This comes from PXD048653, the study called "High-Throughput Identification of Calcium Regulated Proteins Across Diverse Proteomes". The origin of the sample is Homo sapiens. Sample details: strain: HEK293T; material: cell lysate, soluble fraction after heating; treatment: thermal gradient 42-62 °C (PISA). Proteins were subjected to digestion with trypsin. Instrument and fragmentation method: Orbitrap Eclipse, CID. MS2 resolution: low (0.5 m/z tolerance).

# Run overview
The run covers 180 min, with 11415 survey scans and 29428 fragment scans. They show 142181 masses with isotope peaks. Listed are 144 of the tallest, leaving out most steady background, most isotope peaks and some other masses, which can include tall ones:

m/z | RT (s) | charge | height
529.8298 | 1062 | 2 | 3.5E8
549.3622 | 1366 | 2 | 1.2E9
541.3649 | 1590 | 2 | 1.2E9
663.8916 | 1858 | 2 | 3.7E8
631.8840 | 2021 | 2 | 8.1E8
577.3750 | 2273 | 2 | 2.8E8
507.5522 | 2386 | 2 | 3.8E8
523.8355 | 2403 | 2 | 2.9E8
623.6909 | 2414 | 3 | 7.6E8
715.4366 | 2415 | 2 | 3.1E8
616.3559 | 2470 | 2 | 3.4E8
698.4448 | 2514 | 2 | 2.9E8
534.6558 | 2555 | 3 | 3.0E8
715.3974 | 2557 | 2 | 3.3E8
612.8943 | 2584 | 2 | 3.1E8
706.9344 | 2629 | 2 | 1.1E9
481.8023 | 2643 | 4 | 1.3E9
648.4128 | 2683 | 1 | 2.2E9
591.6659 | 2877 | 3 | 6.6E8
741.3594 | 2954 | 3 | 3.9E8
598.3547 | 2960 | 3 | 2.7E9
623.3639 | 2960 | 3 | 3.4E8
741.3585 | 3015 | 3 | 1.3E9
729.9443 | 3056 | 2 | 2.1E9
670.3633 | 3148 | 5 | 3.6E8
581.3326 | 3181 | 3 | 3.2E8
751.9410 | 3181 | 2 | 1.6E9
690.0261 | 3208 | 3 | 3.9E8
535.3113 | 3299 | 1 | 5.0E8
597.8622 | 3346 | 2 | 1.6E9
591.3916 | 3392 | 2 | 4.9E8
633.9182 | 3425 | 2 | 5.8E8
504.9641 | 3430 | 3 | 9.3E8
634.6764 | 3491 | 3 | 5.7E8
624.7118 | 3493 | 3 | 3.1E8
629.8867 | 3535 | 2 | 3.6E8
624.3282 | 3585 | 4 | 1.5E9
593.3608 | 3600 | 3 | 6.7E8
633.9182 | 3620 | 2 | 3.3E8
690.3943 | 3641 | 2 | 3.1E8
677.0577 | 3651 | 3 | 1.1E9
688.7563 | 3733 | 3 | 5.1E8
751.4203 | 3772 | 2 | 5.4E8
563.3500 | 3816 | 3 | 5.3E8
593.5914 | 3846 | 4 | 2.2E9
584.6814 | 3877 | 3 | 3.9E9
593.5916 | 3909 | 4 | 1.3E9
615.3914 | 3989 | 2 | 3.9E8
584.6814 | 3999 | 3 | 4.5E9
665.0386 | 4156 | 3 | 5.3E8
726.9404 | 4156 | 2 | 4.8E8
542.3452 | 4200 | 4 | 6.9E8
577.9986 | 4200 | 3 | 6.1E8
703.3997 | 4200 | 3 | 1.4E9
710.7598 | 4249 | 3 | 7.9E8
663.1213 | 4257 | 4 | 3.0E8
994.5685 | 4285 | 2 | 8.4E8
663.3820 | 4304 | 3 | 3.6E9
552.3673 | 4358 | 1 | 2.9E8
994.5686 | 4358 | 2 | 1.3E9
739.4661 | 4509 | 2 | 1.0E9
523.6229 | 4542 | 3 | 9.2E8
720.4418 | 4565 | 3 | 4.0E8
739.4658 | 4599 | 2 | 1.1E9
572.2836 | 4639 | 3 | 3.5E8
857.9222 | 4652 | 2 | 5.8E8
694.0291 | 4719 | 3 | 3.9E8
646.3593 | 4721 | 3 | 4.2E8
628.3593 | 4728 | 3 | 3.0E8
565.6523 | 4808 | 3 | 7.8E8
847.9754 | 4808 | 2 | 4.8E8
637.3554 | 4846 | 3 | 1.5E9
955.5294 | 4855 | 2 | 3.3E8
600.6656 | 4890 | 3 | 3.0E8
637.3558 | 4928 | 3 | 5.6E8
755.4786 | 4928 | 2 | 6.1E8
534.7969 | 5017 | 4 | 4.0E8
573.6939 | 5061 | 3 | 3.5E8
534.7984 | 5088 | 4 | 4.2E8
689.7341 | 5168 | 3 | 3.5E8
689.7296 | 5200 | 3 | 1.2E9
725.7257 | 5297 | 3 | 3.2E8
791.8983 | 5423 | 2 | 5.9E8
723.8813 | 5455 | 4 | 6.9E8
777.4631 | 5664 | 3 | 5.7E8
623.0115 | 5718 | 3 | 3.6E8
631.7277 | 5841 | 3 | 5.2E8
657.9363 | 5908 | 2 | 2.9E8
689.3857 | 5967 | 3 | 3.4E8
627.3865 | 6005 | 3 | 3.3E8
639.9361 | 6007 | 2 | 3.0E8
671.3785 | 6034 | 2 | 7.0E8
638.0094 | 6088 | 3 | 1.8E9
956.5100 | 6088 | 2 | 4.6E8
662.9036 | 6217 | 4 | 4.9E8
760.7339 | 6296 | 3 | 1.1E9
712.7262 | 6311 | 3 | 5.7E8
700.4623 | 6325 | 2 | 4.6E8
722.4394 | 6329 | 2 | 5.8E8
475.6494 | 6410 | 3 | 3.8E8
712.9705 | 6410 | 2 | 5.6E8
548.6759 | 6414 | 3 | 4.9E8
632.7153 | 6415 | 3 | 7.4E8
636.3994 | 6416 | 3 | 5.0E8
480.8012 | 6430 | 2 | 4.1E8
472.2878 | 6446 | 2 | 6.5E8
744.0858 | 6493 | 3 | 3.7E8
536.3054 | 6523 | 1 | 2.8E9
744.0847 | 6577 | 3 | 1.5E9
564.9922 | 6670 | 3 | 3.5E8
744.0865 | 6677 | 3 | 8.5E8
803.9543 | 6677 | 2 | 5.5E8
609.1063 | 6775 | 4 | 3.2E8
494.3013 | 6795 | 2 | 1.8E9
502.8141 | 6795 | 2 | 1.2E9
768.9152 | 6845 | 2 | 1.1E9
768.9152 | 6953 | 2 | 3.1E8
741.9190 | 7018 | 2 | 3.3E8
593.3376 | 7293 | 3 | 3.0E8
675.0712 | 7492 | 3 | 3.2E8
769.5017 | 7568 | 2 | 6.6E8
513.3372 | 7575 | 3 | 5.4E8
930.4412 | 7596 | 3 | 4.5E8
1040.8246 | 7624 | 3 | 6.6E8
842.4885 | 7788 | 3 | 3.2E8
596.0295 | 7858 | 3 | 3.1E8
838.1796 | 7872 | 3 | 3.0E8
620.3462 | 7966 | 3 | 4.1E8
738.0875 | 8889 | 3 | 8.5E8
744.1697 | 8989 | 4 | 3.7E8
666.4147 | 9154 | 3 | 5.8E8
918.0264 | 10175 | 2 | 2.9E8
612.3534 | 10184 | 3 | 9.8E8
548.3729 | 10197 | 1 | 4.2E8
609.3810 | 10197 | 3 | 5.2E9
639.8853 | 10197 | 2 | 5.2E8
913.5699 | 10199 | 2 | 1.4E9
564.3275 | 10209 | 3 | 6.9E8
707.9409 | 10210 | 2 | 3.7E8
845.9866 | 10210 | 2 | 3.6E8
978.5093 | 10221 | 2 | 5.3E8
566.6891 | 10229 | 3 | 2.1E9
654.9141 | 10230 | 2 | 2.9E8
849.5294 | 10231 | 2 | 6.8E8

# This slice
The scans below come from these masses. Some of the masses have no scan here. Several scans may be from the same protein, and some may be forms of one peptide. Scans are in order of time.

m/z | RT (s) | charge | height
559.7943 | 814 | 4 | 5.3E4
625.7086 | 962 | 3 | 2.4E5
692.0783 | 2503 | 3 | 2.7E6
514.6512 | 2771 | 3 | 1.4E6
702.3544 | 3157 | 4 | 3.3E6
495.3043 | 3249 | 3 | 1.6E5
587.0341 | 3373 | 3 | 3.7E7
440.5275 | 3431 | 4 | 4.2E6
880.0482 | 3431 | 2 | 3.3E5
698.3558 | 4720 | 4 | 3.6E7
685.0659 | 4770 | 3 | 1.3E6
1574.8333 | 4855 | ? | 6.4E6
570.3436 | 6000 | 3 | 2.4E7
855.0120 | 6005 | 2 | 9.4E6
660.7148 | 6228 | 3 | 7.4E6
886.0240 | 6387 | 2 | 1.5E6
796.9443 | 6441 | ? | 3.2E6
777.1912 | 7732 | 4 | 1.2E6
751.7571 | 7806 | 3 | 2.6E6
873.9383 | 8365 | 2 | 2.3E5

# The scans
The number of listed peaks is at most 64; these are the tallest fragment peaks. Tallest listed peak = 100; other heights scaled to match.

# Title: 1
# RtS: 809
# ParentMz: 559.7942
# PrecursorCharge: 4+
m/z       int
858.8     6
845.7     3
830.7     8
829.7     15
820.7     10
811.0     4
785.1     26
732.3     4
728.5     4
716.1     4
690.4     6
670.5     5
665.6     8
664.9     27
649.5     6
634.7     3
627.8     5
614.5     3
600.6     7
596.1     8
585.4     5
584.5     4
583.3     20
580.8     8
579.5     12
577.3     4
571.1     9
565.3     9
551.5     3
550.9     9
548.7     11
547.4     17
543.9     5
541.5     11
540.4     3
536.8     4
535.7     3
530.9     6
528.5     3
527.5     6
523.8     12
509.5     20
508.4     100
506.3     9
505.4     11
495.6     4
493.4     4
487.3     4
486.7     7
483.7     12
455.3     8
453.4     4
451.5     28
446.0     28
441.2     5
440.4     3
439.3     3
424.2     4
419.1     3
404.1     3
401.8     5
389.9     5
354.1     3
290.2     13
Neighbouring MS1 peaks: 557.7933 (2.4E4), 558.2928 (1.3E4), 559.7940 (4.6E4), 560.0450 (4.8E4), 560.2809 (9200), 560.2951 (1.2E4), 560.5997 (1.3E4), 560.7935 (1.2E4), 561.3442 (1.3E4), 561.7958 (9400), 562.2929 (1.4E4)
Peaks accounted for:
451.5	y1 +K[TMTpro]
508.4	y2 +G
579.5	y3 +A
527.5	y9++
571.1	y10++ +S
614.5	y11++ +S
664.9	y12++ +T
649.5	b4
829.7	b16++
785.1	b15-H2O++
820.7	b16-H2O++
509.5	y2 iso1
Hits:
  [TMTpro]-EGTGSTATSSSSTAGAAGK[TMTpro] (prob. 99%)

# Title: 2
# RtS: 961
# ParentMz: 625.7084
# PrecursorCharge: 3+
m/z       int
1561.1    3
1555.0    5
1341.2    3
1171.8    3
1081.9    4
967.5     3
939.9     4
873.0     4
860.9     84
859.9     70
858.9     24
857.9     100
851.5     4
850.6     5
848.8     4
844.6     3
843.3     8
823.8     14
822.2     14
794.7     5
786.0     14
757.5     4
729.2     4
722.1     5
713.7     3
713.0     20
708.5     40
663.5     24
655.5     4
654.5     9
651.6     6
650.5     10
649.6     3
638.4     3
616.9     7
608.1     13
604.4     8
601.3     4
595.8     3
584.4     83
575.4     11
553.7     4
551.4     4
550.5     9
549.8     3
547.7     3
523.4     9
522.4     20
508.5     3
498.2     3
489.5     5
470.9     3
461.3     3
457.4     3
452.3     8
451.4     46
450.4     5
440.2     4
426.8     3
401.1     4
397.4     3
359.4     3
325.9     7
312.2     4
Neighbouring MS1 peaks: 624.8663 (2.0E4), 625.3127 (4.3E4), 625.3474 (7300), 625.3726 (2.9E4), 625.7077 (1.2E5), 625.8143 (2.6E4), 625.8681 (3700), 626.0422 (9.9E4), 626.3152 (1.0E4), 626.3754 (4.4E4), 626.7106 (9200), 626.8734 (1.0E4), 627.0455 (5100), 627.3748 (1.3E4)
Peaks accounted for:
451.4	y1 +K[TMTpro]
550.5	y2 +V
708.5	y4 +SA
967.5	y7 +SGD
757.5	y10++ +K[TMTpro]GG
794.7	b2 +[TMTpro]-GK[TMTpro]
584.4	b7++
663.5	b9++ +SA
713.0	b10++ +V
604.4	y3-NH3
575.4	b7-H2O++
654.5	b9-H2O++
823.8	a3 or y5
452.3	y1 iso1
551.4	y2 iso1
Hits:
  [TMTpro]-GK[TMTpro]GGSGDSAVK[TMTpro] (prob. 95%)

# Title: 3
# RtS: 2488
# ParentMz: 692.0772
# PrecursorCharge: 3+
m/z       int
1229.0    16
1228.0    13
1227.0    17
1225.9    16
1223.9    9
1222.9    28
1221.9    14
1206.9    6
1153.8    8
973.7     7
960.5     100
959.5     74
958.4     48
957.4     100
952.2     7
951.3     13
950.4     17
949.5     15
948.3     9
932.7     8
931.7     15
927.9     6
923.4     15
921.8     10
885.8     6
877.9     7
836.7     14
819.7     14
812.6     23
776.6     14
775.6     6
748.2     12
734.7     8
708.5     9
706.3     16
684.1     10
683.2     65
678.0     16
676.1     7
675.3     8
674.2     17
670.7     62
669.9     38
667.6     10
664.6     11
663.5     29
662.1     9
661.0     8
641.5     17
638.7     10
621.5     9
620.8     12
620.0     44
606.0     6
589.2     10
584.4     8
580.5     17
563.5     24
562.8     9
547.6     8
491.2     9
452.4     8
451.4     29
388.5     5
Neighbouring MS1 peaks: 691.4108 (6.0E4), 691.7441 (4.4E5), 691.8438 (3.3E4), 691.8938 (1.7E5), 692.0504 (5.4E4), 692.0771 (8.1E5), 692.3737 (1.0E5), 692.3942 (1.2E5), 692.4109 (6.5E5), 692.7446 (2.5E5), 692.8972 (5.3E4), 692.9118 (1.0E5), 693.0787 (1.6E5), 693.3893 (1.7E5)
Peaks accounted for:
451.4	y1 +K[TMTpro]
580.5	y2 +E
708.5	y3 +Q
836.7	y4 +Q
949.5	y5 +I
1206.9	y7 +QE
620.0	b5++
748.2	b7++ +QQ
812.6	b8++ +E
563.5	b4++ or y2-NH3
452.4	y1 iso1
Hits:
  [TMTpro]-MK[TMTpro]QEIQQEK[TMTpro] (prob. 99%)

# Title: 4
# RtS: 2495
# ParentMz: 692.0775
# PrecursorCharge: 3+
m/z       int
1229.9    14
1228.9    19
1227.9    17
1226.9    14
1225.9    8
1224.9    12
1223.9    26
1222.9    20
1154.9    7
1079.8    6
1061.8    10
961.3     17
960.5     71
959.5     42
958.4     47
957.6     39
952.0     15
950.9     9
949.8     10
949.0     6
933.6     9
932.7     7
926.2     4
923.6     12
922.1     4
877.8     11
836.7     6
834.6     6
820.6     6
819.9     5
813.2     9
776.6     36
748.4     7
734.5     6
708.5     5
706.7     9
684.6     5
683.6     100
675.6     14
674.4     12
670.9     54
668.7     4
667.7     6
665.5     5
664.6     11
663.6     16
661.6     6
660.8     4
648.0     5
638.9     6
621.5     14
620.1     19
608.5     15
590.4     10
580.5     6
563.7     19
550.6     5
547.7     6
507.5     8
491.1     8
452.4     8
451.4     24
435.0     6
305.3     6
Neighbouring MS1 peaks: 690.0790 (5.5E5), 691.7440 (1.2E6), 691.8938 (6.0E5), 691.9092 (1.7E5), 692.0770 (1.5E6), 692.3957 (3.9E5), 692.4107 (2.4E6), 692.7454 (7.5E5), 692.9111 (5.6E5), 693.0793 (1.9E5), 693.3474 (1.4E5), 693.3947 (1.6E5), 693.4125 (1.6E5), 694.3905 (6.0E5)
Same precursor as scan 3 and at about the same time. Recurring here: scan 3's b5++, y1, y2, y3 and y4.
Peaks accounted for:
451.4	y1 +K[TMTpro]
580.5	y2 +E
708.5	y3 +Q
836.7	y4 +Q
435.0	b2++ +[TMTpro]-MK[TMTpro]
563.7	b4++ +QE
620.1	b5++ +I
683.6	b6++ +Q
452.4	y1 iso1
Hits:
  [TMTpro]-MK[TMTpro]QEIQQEK[TMTpro] (prob. 95%)

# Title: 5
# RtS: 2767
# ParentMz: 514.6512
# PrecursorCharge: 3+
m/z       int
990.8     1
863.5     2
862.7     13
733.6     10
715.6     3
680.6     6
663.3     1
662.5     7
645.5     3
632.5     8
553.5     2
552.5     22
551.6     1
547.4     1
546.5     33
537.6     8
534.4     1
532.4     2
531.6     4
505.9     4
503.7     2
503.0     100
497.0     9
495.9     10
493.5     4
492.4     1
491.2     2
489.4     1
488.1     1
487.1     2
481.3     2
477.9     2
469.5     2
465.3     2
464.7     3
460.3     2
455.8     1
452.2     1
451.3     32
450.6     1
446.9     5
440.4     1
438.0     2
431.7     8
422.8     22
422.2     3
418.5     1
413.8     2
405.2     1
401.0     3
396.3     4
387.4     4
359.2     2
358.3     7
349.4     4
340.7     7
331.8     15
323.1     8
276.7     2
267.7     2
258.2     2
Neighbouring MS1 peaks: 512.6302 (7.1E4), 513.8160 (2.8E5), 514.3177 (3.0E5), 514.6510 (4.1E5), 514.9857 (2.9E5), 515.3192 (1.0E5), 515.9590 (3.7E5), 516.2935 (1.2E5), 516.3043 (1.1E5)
Peaks accounted for:
451.3	y1 +K[TMTpro]
552.5	y2 +T
680.6	y3 +Q
531.6	b2 +[TMTpro]-IL
632.5	b3 +T
733.6	b4 +T
862.7	b5 +E
495.9	b6++ +Q
546.5	b7++ +T
662.5	y3-H2O
396.3	y4-H2O++
446.9	y5-H2O++
715.6	b4-H2O
358.3	b4-H2O++
422.8	b5-H2O++
537.6	b7-H2O++
452.2	y1 iso1
532.4	b2 iso1
553.5	y2 iso1
663.3	y3-H2O iso1
863.5	b5 iso1
Hits:
  [TMTpro]-ILTTEQTK[TMTpro] (prob. 99%)

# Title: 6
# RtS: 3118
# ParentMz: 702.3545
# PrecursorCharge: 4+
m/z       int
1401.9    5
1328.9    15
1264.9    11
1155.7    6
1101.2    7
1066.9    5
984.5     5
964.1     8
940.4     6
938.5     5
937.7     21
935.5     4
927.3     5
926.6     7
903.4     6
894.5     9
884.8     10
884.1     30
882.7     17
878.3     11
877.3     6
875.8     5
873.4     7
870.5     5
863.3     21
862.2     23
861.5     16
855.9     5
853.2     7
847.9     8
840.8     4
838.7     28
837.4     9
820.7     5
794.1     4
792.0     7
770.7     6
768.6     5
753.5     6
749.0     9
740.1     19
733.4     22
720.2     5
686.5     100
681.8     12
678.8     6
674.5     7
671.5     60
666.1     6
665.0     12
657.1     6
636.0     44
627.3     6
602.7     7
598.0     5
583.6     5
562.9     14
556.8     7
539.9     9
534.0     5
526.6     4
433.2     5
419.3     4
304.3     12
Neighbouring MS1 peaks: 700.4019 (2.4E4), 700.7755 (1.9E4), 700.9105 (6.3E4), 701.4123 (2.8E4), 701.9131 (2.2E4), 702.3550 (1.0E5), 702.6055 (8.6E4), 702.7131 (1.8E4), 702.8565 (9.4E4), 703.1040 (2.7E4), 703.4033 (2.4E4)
Peaks accounted for:
636.0	y9++
671.5	y10++ +A
740.1	y11++ +H
862.2	y13++ +ED
838.7	b4
937.7	b5 +V
1328.9	b8 +M[Oxidation]ED
665.0	b8++
733.4	b9++ +H
875.8	y5-NH3
820.7	b4-H2O
681.8	a3
938.5	b5 iso1
Hits:
  [TMTpro]-QEFEVM[Oxidation]EDHAGTYGLGDRK[TMTpro] (prob. 99%)

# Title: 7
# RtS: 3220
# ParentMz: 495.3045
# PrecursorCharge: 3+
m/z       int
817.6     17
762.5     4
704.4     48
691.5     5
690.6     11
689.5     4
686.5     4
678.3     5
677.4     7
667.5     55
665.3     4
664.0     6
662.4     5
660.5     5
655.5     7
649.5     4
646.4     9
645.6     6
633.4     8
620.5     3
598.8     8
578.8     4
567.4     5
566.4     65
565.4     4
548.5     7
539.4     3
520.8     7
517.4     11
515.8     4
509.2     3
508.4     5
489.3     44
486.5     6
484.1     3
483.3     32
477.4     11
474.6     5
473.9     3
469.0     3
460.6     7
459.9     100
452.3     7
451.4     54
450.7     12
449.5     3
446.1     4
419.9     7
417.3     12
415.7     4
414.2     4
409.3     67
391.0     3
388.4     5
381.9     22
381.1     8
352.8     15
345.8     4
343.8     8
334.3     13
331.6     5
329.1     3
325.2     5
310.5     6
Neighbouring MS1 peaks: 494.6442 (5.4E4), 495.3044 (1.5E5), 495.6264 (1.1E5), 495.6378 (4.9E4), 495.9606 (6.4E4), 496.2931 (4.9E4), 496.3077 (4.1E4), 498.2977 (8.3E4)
Peaks accounted for:
451.4	y1 +K[TMTpro]
566.4	y2 +D
667.5	y3 +T
334.3	y3++
633.4	b4
704.4	b5 +A
352.8	b5++
817.6	b6 +L
409.3	b6++
459.9	b7++ +T
517.4	b8++ +D
381.9	y4-H2O++
417.3	y5-H2O++
343.8	b5-H2O++
452.3	y1 iso1
567.4	y2 iso1
Hits:
  [TMTpro]-LAGSALTDK[TMTpro] (prob. 99%)

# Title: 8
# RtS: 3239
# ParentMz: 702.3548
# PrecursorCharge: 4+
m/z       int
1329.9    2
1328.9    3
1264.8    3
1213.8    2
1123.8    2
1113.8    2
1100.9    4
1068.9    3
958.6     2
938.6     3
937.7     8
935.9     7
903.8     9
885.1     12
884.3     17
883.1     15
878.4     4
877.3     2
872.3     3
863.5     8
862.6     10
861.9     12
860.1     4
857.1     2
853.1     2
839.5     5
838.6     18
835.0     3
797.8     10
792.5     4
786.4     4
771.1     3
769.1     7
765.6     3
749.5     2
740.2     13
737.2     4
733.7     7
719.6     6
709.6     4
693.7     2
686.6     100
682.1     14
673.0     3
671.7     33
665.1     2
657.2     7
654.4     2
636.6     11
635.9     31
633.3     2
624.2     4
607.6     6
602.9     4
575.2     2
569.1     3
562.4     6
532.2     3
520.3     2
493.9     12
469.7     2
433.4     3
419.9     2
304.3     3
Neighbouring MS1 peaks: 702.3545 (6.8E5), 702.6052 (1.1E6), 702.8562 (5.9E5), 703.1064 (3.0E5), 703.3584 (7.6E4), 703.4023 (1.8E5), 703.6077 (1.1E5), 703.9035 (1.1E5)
Same precursor as scan 6, but 2 min later. Shared peaks include scan 6's b4, b5, b8, b9++, y9++, y10++, y11++ and y13++.
Peaks accounted for:
635.9	y9++
671.7	y10++ +A
740.2	y11++ +H
493.9	y11+++
861.9	y13++ +ED
935.9	y14++ +M[Oxidation]
562.4	b2 +[TMTpro]-QE
709.6	b3 +F
838.6	b4 +E
937.7	b5 +V
1328.9	b8 +M[Oxidation]ED
733.7	b9++ +H
769.1	b10++ +A
1100.9	b17++
797.8	y12++ or b11++
839.5	b4 iso1
938.6	b5 iso1
1329.9	b8 iso1
Hits:
  [TMTpro]-QEFEVM[Oxidation]EDHAGTYGLGDRK[TMTpro] (prob. 99%)

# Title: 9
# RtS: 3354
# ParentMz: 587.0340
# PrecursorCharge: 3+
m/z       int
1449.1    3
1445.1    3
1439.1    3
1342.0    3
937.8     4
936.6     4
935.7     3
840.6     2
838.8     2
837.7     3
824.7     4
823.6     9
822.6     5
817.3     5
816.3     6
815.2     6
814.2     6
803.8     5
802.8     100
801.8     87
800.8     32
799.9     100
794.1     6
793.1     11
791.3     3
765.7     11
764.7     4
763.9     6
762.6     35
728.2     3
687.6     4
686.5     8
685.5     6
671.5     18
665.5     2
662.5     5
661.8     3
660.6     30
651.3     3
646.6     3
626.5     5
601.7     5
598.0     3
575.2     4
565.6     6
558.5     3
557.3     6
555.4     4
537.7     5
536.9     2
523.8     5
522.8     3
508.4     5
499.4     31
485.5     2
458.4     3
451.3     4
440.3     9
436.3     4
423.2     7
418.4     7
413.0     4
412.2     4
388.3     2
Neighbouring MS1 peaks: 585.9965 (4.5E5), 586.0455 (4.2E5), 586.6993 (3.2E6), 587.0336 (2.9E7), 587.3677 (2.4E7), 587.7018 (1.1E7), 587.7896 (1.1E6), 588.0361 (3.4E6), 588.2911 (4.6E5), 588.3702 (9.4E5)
Peaks accounted for:
440.3	y4
665.5	y6 +PQ
762.6	y7 +P
598.0	y8++ +K[TMTpro]
1342.0	y9 +F
671.5	y9++
418.4	b1 +[TMTpro]-L
565.6	b2 +F
499.4	b3++ +K[TMTpro]
660.6	b6++ +PPQ
793.1	b9++ +PPA
Hits:
  [TMTpro]-LFK[TMTpro]PPQPPAR (prob. 99%)

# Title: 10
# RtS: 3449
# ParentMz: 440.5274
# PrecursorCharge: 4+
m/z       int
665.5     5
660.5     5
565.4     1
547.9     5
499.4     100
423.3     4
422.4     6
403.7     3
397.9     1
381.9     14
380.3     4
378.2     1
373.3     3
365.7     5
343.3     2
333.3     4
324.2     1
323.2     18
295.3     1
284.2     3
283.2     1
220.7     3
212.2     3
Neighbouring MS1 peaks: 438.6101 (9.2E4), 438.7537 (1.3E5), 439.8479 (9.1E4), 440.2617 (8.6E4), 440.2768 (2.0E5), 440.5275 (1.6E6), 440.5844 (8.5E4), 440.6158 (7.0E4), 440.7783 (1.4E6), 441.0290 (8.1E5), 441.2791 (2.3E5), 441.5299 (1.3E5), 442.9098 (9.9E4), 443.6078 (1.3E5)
The same neutral mass as scan 9, in a different charge state, but 2 min later. Shared peaks include that scan's b2, b3++, b6++ and y6.
Peaks accounted for:
220.7	y4++
665.5	y6 +PQ
333.3	y6++
381.9	y7++ +P
565.4	b2 +[TMTpro]-LF
499.4	b3++ +K[TMTpro]
547.9	b4++ +P
660.5	b6++ +PQ
422.4	y4-H2O
Hits:
  [TMTpro]-LFK[TMTpro]PPQPPAR (prob. 99%)

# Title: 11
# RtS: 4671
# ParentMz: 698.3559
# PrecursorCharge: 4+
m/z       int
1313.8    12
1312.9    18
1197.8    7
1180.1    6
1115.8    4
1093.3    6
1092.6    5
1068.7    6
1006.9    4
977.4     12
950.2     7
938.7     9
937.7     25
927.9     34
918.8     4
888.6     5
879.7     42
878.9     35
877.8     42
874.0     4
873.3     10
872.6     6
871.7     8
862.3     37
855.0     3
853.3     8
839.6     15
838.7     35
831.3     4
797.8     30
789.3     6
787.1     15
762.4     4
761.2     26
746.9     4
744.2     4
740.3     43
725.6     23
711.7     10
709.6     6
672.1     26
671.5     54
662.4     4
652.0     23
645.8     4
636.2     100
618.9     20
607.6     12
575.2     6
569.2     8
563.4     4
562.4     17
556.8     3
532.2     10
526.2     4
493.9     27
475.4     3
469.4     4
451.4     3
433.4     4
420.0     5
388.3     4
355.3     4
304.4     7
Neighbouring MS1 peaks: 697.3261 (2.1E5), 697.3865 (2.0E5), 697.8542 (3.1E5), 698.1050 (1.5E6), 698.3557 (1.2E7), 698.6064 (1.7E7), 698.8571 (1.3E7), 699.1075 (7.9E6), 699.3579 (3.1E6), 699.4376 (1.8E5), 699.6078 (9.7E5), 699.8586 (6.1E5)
Relative to scan 6, the neutral mass is about 15.99 Da lighter. Recurring here: scan 6's b4, b5, y9++, y10++, y11++ and y13++. Shifted by that mass, divided by the ion's charge: scan 6's b8 to 1312.9, b9++ to 725.6.
Peaks accounted for:
451.4	y1 +K[TMTpro]
607.6	y2 +R
304.4	y2++
636.2	y9++
671.5	y10++ +A
740.3	y11++ +H
493.9	y11+++
797.8	y12++ +D
532.2	y12+++
862.3	y13++ +E
927.9	y14++ +M
618.9	y14+++
977.4	y15++ +V
652.0	y15+++
787.1	y18+++ +EFE
433.4	b1 +[TMTpro]-Q
562.4	b2 +E
709.6	b3 +F
838.7	b4 +E
937.7	b5 +V
1068.7	b6 +M
1197.8	b7 +E
1312.9	b8 +D
725.6	b9++ +H
761.2	b10++ +A
950.2	b14++
1006.9	b15++ +L
1092.6	b17++ +GD
563.4	b2 iso1
839.6	b4 iso1
938.7	b5 iso1
1313.8	b8 iso1
Hits:
  [TMTpro]-QEFEVMEDHAGTYGLGDRK[TMTpro] (prob. 99%)

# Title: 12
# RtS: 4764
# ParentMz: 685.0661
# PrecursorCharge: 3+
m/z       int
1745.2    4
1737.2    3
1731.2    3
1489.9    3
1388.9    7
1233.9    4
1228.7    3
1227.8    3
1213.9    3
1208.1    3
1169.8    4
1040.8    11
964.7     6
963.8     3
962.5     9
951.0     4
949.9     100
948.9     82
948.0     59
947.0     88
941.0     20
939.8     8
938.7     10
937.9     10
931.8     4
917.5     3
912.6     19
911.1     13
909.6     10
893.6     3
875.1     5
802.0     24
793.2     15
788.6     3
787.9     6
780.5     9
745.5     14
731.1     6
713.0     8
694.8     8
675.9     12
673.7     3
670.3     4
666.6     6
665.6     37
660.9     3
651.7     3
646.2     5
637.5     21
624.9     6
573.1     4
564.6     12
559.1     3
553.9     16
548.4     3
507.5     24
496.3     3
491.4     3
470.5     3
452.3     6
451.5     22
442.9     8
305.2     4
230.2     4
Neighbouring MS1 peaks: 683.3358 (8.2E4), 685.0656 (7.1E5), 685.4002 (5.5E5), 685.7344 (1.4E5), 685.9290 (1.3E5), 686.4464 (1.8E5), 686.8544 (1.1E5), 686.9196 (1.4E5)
Peaks accounted for:
451.5	y1 +K[TMTpro]
564.6	y2 +I
665.6	y3 +T
780.5	y4 +D
909.6	y5 +E
1040.8	y6 +M
1169.8	y7 +E
442.9	b2++ +[TMTpro]-FK[TMTpro]
507.5	b3++ +E
573.1	b4++ +M
637.5	b5++ +E
1388.9	b6 +D
694.8	b6++
1489.9	b7 +T
745.5	b7++
793.2	b8-H2O++ or y8-NH3++
666.6	y3 iso1
Hits:
  [TMTpro]-FK[TMTpro]EMEDTIK[TMTpro] (prob. 99%)

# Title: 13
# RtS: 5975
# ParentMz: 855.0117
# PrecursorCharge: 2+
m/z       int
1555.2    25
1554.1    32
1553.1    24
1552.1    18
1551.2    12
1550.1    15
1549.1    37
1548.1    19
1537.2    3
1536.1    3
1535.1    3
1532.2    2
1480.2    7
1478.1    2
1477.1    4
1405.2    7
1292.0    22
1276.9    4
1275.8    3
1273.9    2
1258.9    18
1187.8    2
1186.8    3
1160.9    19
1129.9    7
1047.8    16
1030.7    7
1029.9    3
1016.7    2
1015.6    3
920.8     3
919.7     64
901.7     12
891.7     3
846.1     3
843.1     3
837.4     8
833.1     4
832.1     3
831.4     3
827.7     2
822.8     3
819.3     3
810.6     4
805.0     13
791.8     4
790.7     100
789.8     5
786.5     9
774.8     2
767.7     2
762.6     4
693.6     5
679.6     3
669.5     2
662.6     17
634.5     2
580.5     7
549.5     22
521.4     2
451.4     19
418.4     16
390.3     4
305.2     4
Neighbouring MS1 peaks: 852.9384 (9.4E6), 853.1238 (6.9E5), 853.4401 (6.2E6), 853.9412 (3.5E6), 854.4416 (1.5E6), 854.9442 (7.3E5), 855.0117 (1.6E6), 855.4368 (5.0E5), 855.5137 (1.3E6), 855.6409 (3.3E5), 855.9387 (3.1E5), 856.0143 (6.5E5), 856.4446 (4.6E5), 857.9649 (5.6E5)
Peaks accounted for:
451.4	y1 +K[TMTpro]
580.5	y2 +E
693.6	y3 +L
790.7	y4 +P
919.7	y5 +E
1047.8	y6 +Q
1160.9	y7 +L
1292.0	y8 +M
418.4	b1 +[TMTpro]-L
549.5	b2 +M
662.6	b3 +L
1016.7	b6 +QEP
1129.9	b7 +L
1258.9	b8 +E
1029.9	y6-H2O
1030.7	y6-NH3
1273.9	y8-H2O
634.5	a3
891.7	a5
901.7	y5-H2O or b5-H2O
791.8	y4 iso1
920.8	y5 iso1
Hits:
  [TMTpro]-LMLQEPLEK[TMTpro] (prob. 99%)

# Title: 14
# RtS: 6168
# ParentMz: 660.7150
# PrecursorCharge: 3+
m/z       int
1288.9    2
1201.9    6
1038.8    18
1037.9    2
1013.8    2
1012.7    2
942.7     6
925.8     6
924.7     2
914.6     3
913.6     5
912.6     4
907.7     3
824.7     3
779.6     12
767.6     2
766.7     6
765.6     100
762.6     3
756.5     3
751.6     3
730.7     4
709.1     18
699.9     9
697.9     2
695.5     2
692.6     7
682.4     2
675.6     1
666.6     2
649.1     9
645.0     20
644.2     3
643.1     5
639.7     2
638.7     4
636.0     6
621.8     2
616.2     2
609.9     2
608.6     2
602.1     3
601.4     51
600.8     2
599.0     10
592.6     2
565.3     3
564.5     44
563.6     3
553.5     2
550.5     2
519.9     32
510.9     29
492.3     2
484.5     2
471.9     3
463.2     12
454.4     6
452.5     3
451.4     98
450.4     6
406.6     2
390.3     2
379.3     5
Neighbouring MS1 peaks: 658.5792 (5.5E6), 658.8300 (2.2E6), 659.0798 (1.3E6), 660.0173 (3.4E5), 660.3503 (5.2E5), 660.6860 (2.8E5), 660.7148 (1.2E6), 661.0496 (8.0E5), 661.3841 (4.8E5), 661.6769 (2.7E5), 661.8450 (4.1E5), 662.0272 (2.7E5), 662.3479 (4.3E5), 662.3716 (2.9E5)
Peaks accounted for:
451.4	y1 +K[TMTpro]
564.5	y2 +I
692.6	y3 +Q
779.6	y4 +S
390.3	y4++
942.7	y5 +Y
471.9	y5++
824.7	b5
519.9	b7++ +TL
1201.9	b8 +Y
601.4	b8++
645.0	b9++ +S
709.1	b10++ +Q
765.6	b11++ +I
762.6	y4-NH3
907.7	b6-H2O
454.4	b6-H2O++
510.9	b7-H2O++
699.9	b10-H2O++
463.2	b6++ or y5-H2O++
1038.8	b7 or y6-NH3
452.5	y1 iso1
Hits:
  [TMTpro]-YVAADTLYSQIK[TMTpro] (prob. 99%)

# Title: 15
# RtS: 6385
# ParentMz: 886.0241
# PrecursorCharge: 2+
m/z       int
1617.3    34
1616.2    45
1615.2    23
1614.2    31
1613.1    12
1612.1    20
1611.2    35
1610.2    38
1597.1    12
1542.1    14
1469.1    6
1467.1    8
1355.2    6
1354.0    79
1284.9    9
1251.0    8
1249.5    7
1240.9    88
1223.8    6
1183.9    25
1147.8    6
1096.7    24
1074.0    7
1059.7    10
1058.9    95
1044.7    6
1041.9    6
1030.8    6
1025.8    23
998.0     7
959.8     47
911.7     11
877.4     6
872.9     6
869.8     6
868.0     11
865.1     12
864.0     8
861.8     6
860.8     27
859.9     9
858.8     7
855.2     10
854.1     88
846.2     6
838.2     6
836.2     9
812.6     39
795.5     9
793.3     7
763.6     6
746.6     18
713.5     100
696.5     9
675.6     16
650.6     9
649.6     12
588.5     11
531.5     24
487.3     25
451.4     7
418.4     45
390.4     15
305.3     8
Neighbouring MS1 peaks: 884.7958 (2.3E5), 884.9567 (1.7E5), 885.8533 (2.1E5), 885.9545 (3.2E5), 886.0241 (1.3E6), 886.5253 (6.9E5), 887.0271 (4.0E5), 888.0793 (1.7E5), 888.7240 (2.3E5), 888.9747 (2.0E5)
Peaks accounted for:
487.3	y4
713.5	y6 +PE
812.6	y7 +V
911.7	y8 +V
1025.8	y9 +N
1096.7	y10 +A
1183.9	y11 +S
1240.9	y12 +G
1354.0	y13 +L
418.4	b1 +[TMTpro]-L
531.5	b2 +L
588.5	b3 +G
675.6	b4 +S
746.6	b5 +A
860.8	b6 +N
959.8	b7 +V
1058.9	b8 +V
1284.9	b10 +PE
1469.1	b12 +AL
1597.1	b13 +Q
696.5	y6-NH3
1223.8	y12-NH3
1041.9	b8-NH3
390.4	a1
1030.8	a8
877.4	prec-H2O++
861.8	b6 iso1
1059.7	b8 iso1
Hits:
  [TMTpro]-LLGSANVVPEALQR (prob. 99%)

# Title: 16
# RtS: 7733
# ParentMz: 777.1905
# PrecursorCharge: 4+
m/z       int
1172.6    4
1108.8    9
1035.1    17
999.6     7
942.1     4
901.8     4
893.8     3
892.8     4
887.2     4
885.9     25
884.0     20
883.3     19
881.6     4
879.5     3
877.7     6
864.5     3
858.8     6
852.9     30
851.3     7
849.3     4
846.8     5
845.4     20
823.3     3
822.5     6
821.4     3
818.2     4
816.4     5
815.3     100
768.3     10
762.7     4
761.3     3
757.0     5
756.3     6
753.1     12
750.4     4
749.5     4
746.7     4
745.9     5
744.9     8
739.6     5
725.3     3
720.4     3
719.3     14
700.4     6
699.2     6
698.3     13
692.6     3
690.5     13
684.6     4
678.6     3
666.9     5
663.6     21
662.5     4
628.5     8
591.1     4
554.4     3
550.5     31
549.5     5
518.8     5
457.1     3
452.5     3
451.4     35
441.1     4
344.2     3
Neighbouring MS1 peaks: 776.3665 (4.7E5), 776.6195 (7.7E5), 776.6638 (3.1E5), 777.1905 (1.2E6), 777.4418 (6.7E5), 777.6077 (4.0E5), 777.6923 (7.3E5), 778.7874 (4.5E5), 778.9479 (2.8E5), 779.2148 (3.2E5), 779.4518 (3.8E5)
Peaks accounted for:
451.4	y1 +K[TMTpro]
550.5	y2 +V
663.6	y3 +L
762.7	y4 +V
885.9	b10++
999.6	b12++ +LD
1035.1	b13++ +A
1108.8	y7 or b14++
452.5	y1 iso1
Hits:
  [TMTpro]-K[TMTpro]EAVTSC[Carbamidomethyl]QEQLDAFQVLVK[TMTpro] (prob. 99%)

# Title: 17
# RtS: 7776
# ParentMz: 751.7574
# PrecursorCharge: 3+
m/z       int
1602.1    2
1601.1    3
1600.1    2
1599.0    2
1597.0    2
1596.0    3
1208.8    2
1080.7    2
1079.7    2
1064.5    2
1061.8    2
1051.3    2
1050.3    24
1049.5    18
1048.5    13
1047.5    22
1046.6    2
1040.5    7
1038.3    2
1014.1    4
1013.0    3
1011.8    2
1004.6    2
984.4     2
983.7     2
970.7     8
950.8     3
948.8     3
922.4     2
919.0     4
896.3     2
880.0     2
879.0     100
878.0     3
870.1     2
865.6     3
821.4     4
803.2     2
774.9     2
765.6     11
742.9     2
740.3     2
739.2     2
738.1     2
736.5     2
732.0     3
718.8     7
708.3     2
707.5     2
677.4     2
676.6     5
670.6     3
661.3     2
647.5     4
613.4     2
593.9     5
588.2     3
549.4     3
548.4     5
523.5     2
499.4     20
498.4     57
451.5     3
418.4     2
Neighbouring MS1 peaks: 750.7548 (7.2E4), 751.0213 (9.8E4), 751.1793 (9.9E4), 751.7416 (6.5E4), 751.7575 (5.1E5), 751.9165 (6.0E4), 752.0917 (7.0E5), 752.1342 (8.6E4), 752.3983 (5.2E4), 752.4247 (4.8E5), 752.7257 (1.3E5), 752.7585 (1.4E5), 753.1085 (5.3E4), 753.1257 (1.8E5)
Peaks accounted for:
498.4	y4
588.2	y7++ +EK[TMTpro]D
418.4	b1 +[TMTpro]-I
1079.7	b6
1208.8	b7 +E
879.0	b9++ +K[TMTpro]D
499.4	y4 iso1
1080.7	b6 iso1
Hits:
  [TMTpro]-IMSQWEEK[TMTpro]DPLLR (prob. 99%)

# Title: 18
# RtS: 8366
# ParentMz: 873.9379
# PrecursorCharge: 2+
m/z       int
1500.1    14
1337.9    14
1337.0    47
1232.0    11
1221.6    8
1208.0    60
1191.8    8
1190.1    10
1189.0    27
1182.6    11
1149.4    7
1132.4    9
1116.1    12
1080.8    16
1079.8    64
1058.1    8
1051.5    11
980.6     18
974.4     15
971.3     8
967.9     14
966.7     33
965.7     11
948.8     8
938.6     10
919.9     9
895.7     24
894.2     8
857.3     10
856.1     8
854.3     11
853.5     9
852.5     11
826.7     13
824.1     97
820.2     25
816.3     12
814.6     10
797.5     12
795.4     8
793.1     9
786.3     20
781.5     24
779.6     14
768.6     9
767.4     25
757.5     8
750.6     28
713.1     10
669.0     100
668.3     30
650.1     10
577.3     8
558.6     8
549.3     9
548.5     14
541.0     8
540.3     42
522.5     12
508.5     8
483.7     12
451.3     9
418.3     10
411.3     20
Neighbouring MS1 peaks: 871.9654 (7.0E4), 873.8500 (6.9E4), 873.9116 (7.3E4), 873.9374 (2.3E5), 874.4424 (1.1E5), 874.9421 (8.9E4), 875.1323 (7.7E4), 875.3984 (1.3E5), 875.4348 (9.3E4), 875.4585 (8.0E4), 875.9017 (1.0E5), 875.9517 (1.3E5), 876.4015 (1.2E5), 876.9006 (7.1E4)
Peaks accounted for:
411.3	y3 +YNN[Deamidated]
540.3	y4 +E
668.3	y5 +Q
781.5	y6 +L
852.5	y7 +A
980.6	y8 +Q
1051.5	y9 +A
1182.6	y10 +M
418.3	b1 +[TMTpro]-L
767.4	b4 +FMA
895.7	b5 +Q
966.7	b6 +A
1079.8	b7 +L
1208.0	b8 +Q
1337.0	b9 +E
1500.1	b10 +Y
948.8	b6-H2O
768.6	b4 iso1
967.9	b6 iso1
1080.8	b7 iso1
1337.9	b9 iso1
Hits:
  [TMTpro]-LFMAQALQEYNN[Deamidated] (prob. 60%)
  [TMTpro]-LFMAQALQEYN[Deamidated]N (prob. 35%)
Positional isomers that this scan does not fully resolve.

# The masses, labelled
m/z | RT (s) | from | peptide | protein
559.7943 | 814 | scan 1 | [TMTpro]-EGTGSTATSSSSTAGAAGK[TMTpro] | EIF3H
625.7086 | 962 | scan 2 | [TMTpro]-GK[TMTpro]GGSGDSAVK[TMTpro] | EIF3H
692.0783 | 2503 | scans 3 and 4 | [TMTpro]-MK[TMTpro]QEIQQEK[TMTpro] | DST
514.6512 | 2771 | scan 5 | [TMTpro]-ILTTEQTK[TMTpro] | DST
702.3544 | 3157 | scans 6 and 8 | [TMTpro]-QEFEVM[Oxidation]EDHAGTYGLGDRK[TMTpro] | MAPT
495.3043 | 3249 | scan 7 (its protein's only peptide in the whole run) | [TMTpro]-LAGSALTDK[TMTpro] | ARHGEF12 (rests on one peptide)
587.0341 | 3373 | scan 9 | [TMTpro]-LFK[TMTpro]PPQPPAR | EIF3H
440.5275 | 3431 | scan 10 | [TMTpro]-LFK[TMTpro]PPQPPAR | EIF3H
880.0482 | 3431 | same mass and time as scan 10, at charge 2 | [TMTpro]-LFK[TMTpro]PPQPPAR | EIF3H
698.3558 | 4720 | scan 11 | [TMTpro]-QEFEVMEDHAGTYGLGDRK[TMTpro] | MAPT
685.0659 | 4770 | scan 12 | [TMTpro]-FK[TMTpro]EMEDTIK[TMTpro] | DST
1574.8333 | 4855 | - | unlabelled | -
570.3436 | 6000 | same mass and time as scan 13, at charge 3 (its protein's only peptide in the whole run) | [TMTpro]-LMLQEPLEK[TMTpro] | COX19 (rests on one peptide)
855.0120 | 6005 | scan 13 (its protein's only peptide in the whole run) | [TMTpro]-LMLQEPLEK[TMTpro] | COX19 (rests on one peptide)
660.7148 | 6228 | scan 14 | [TMTpro]-YVAADTLYSQIK[TMTpro] | DST
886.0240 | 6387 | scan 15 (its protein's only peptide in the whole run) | [TMTpro]-LLGSANVVPEALQR | MICAL1 (rests on one peptide)
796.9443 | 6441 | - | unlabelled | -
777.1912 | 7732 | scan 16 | [TMTpro]-K[TMTpro]EAVTSC[Carbamidomethyl]QEQLDAFQVLVK[TMTpro] | DST
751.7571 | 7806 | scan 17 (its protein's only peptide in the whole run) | [TMTpro]-IMSQWEEK[TMTpro]DPLLR | DENND5B (rests on one peptide)
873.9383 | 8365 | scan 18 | [TMTpro]-LFMAQALQEYNN[Deamidated] (site uncertain) | EIF3H

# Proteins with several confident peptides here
- Scans 1, 2, 9, 10 and 18: 4 peptides of Eukaryotic translation initiation factor 3 subunit H (EIF3H, O15372). These scans cover residues 6-24, 27-37, 304-313 and 341-352 of its 352 residues.
- Scans 3, 4, 5, 12, 14 and 16: 5 peptides of Dystonin (DST, Q03001). These scans cover residues 489-496, 4353-4361, 4364-4382, 4782-4790 and 6019-6030 of its 7570 residues.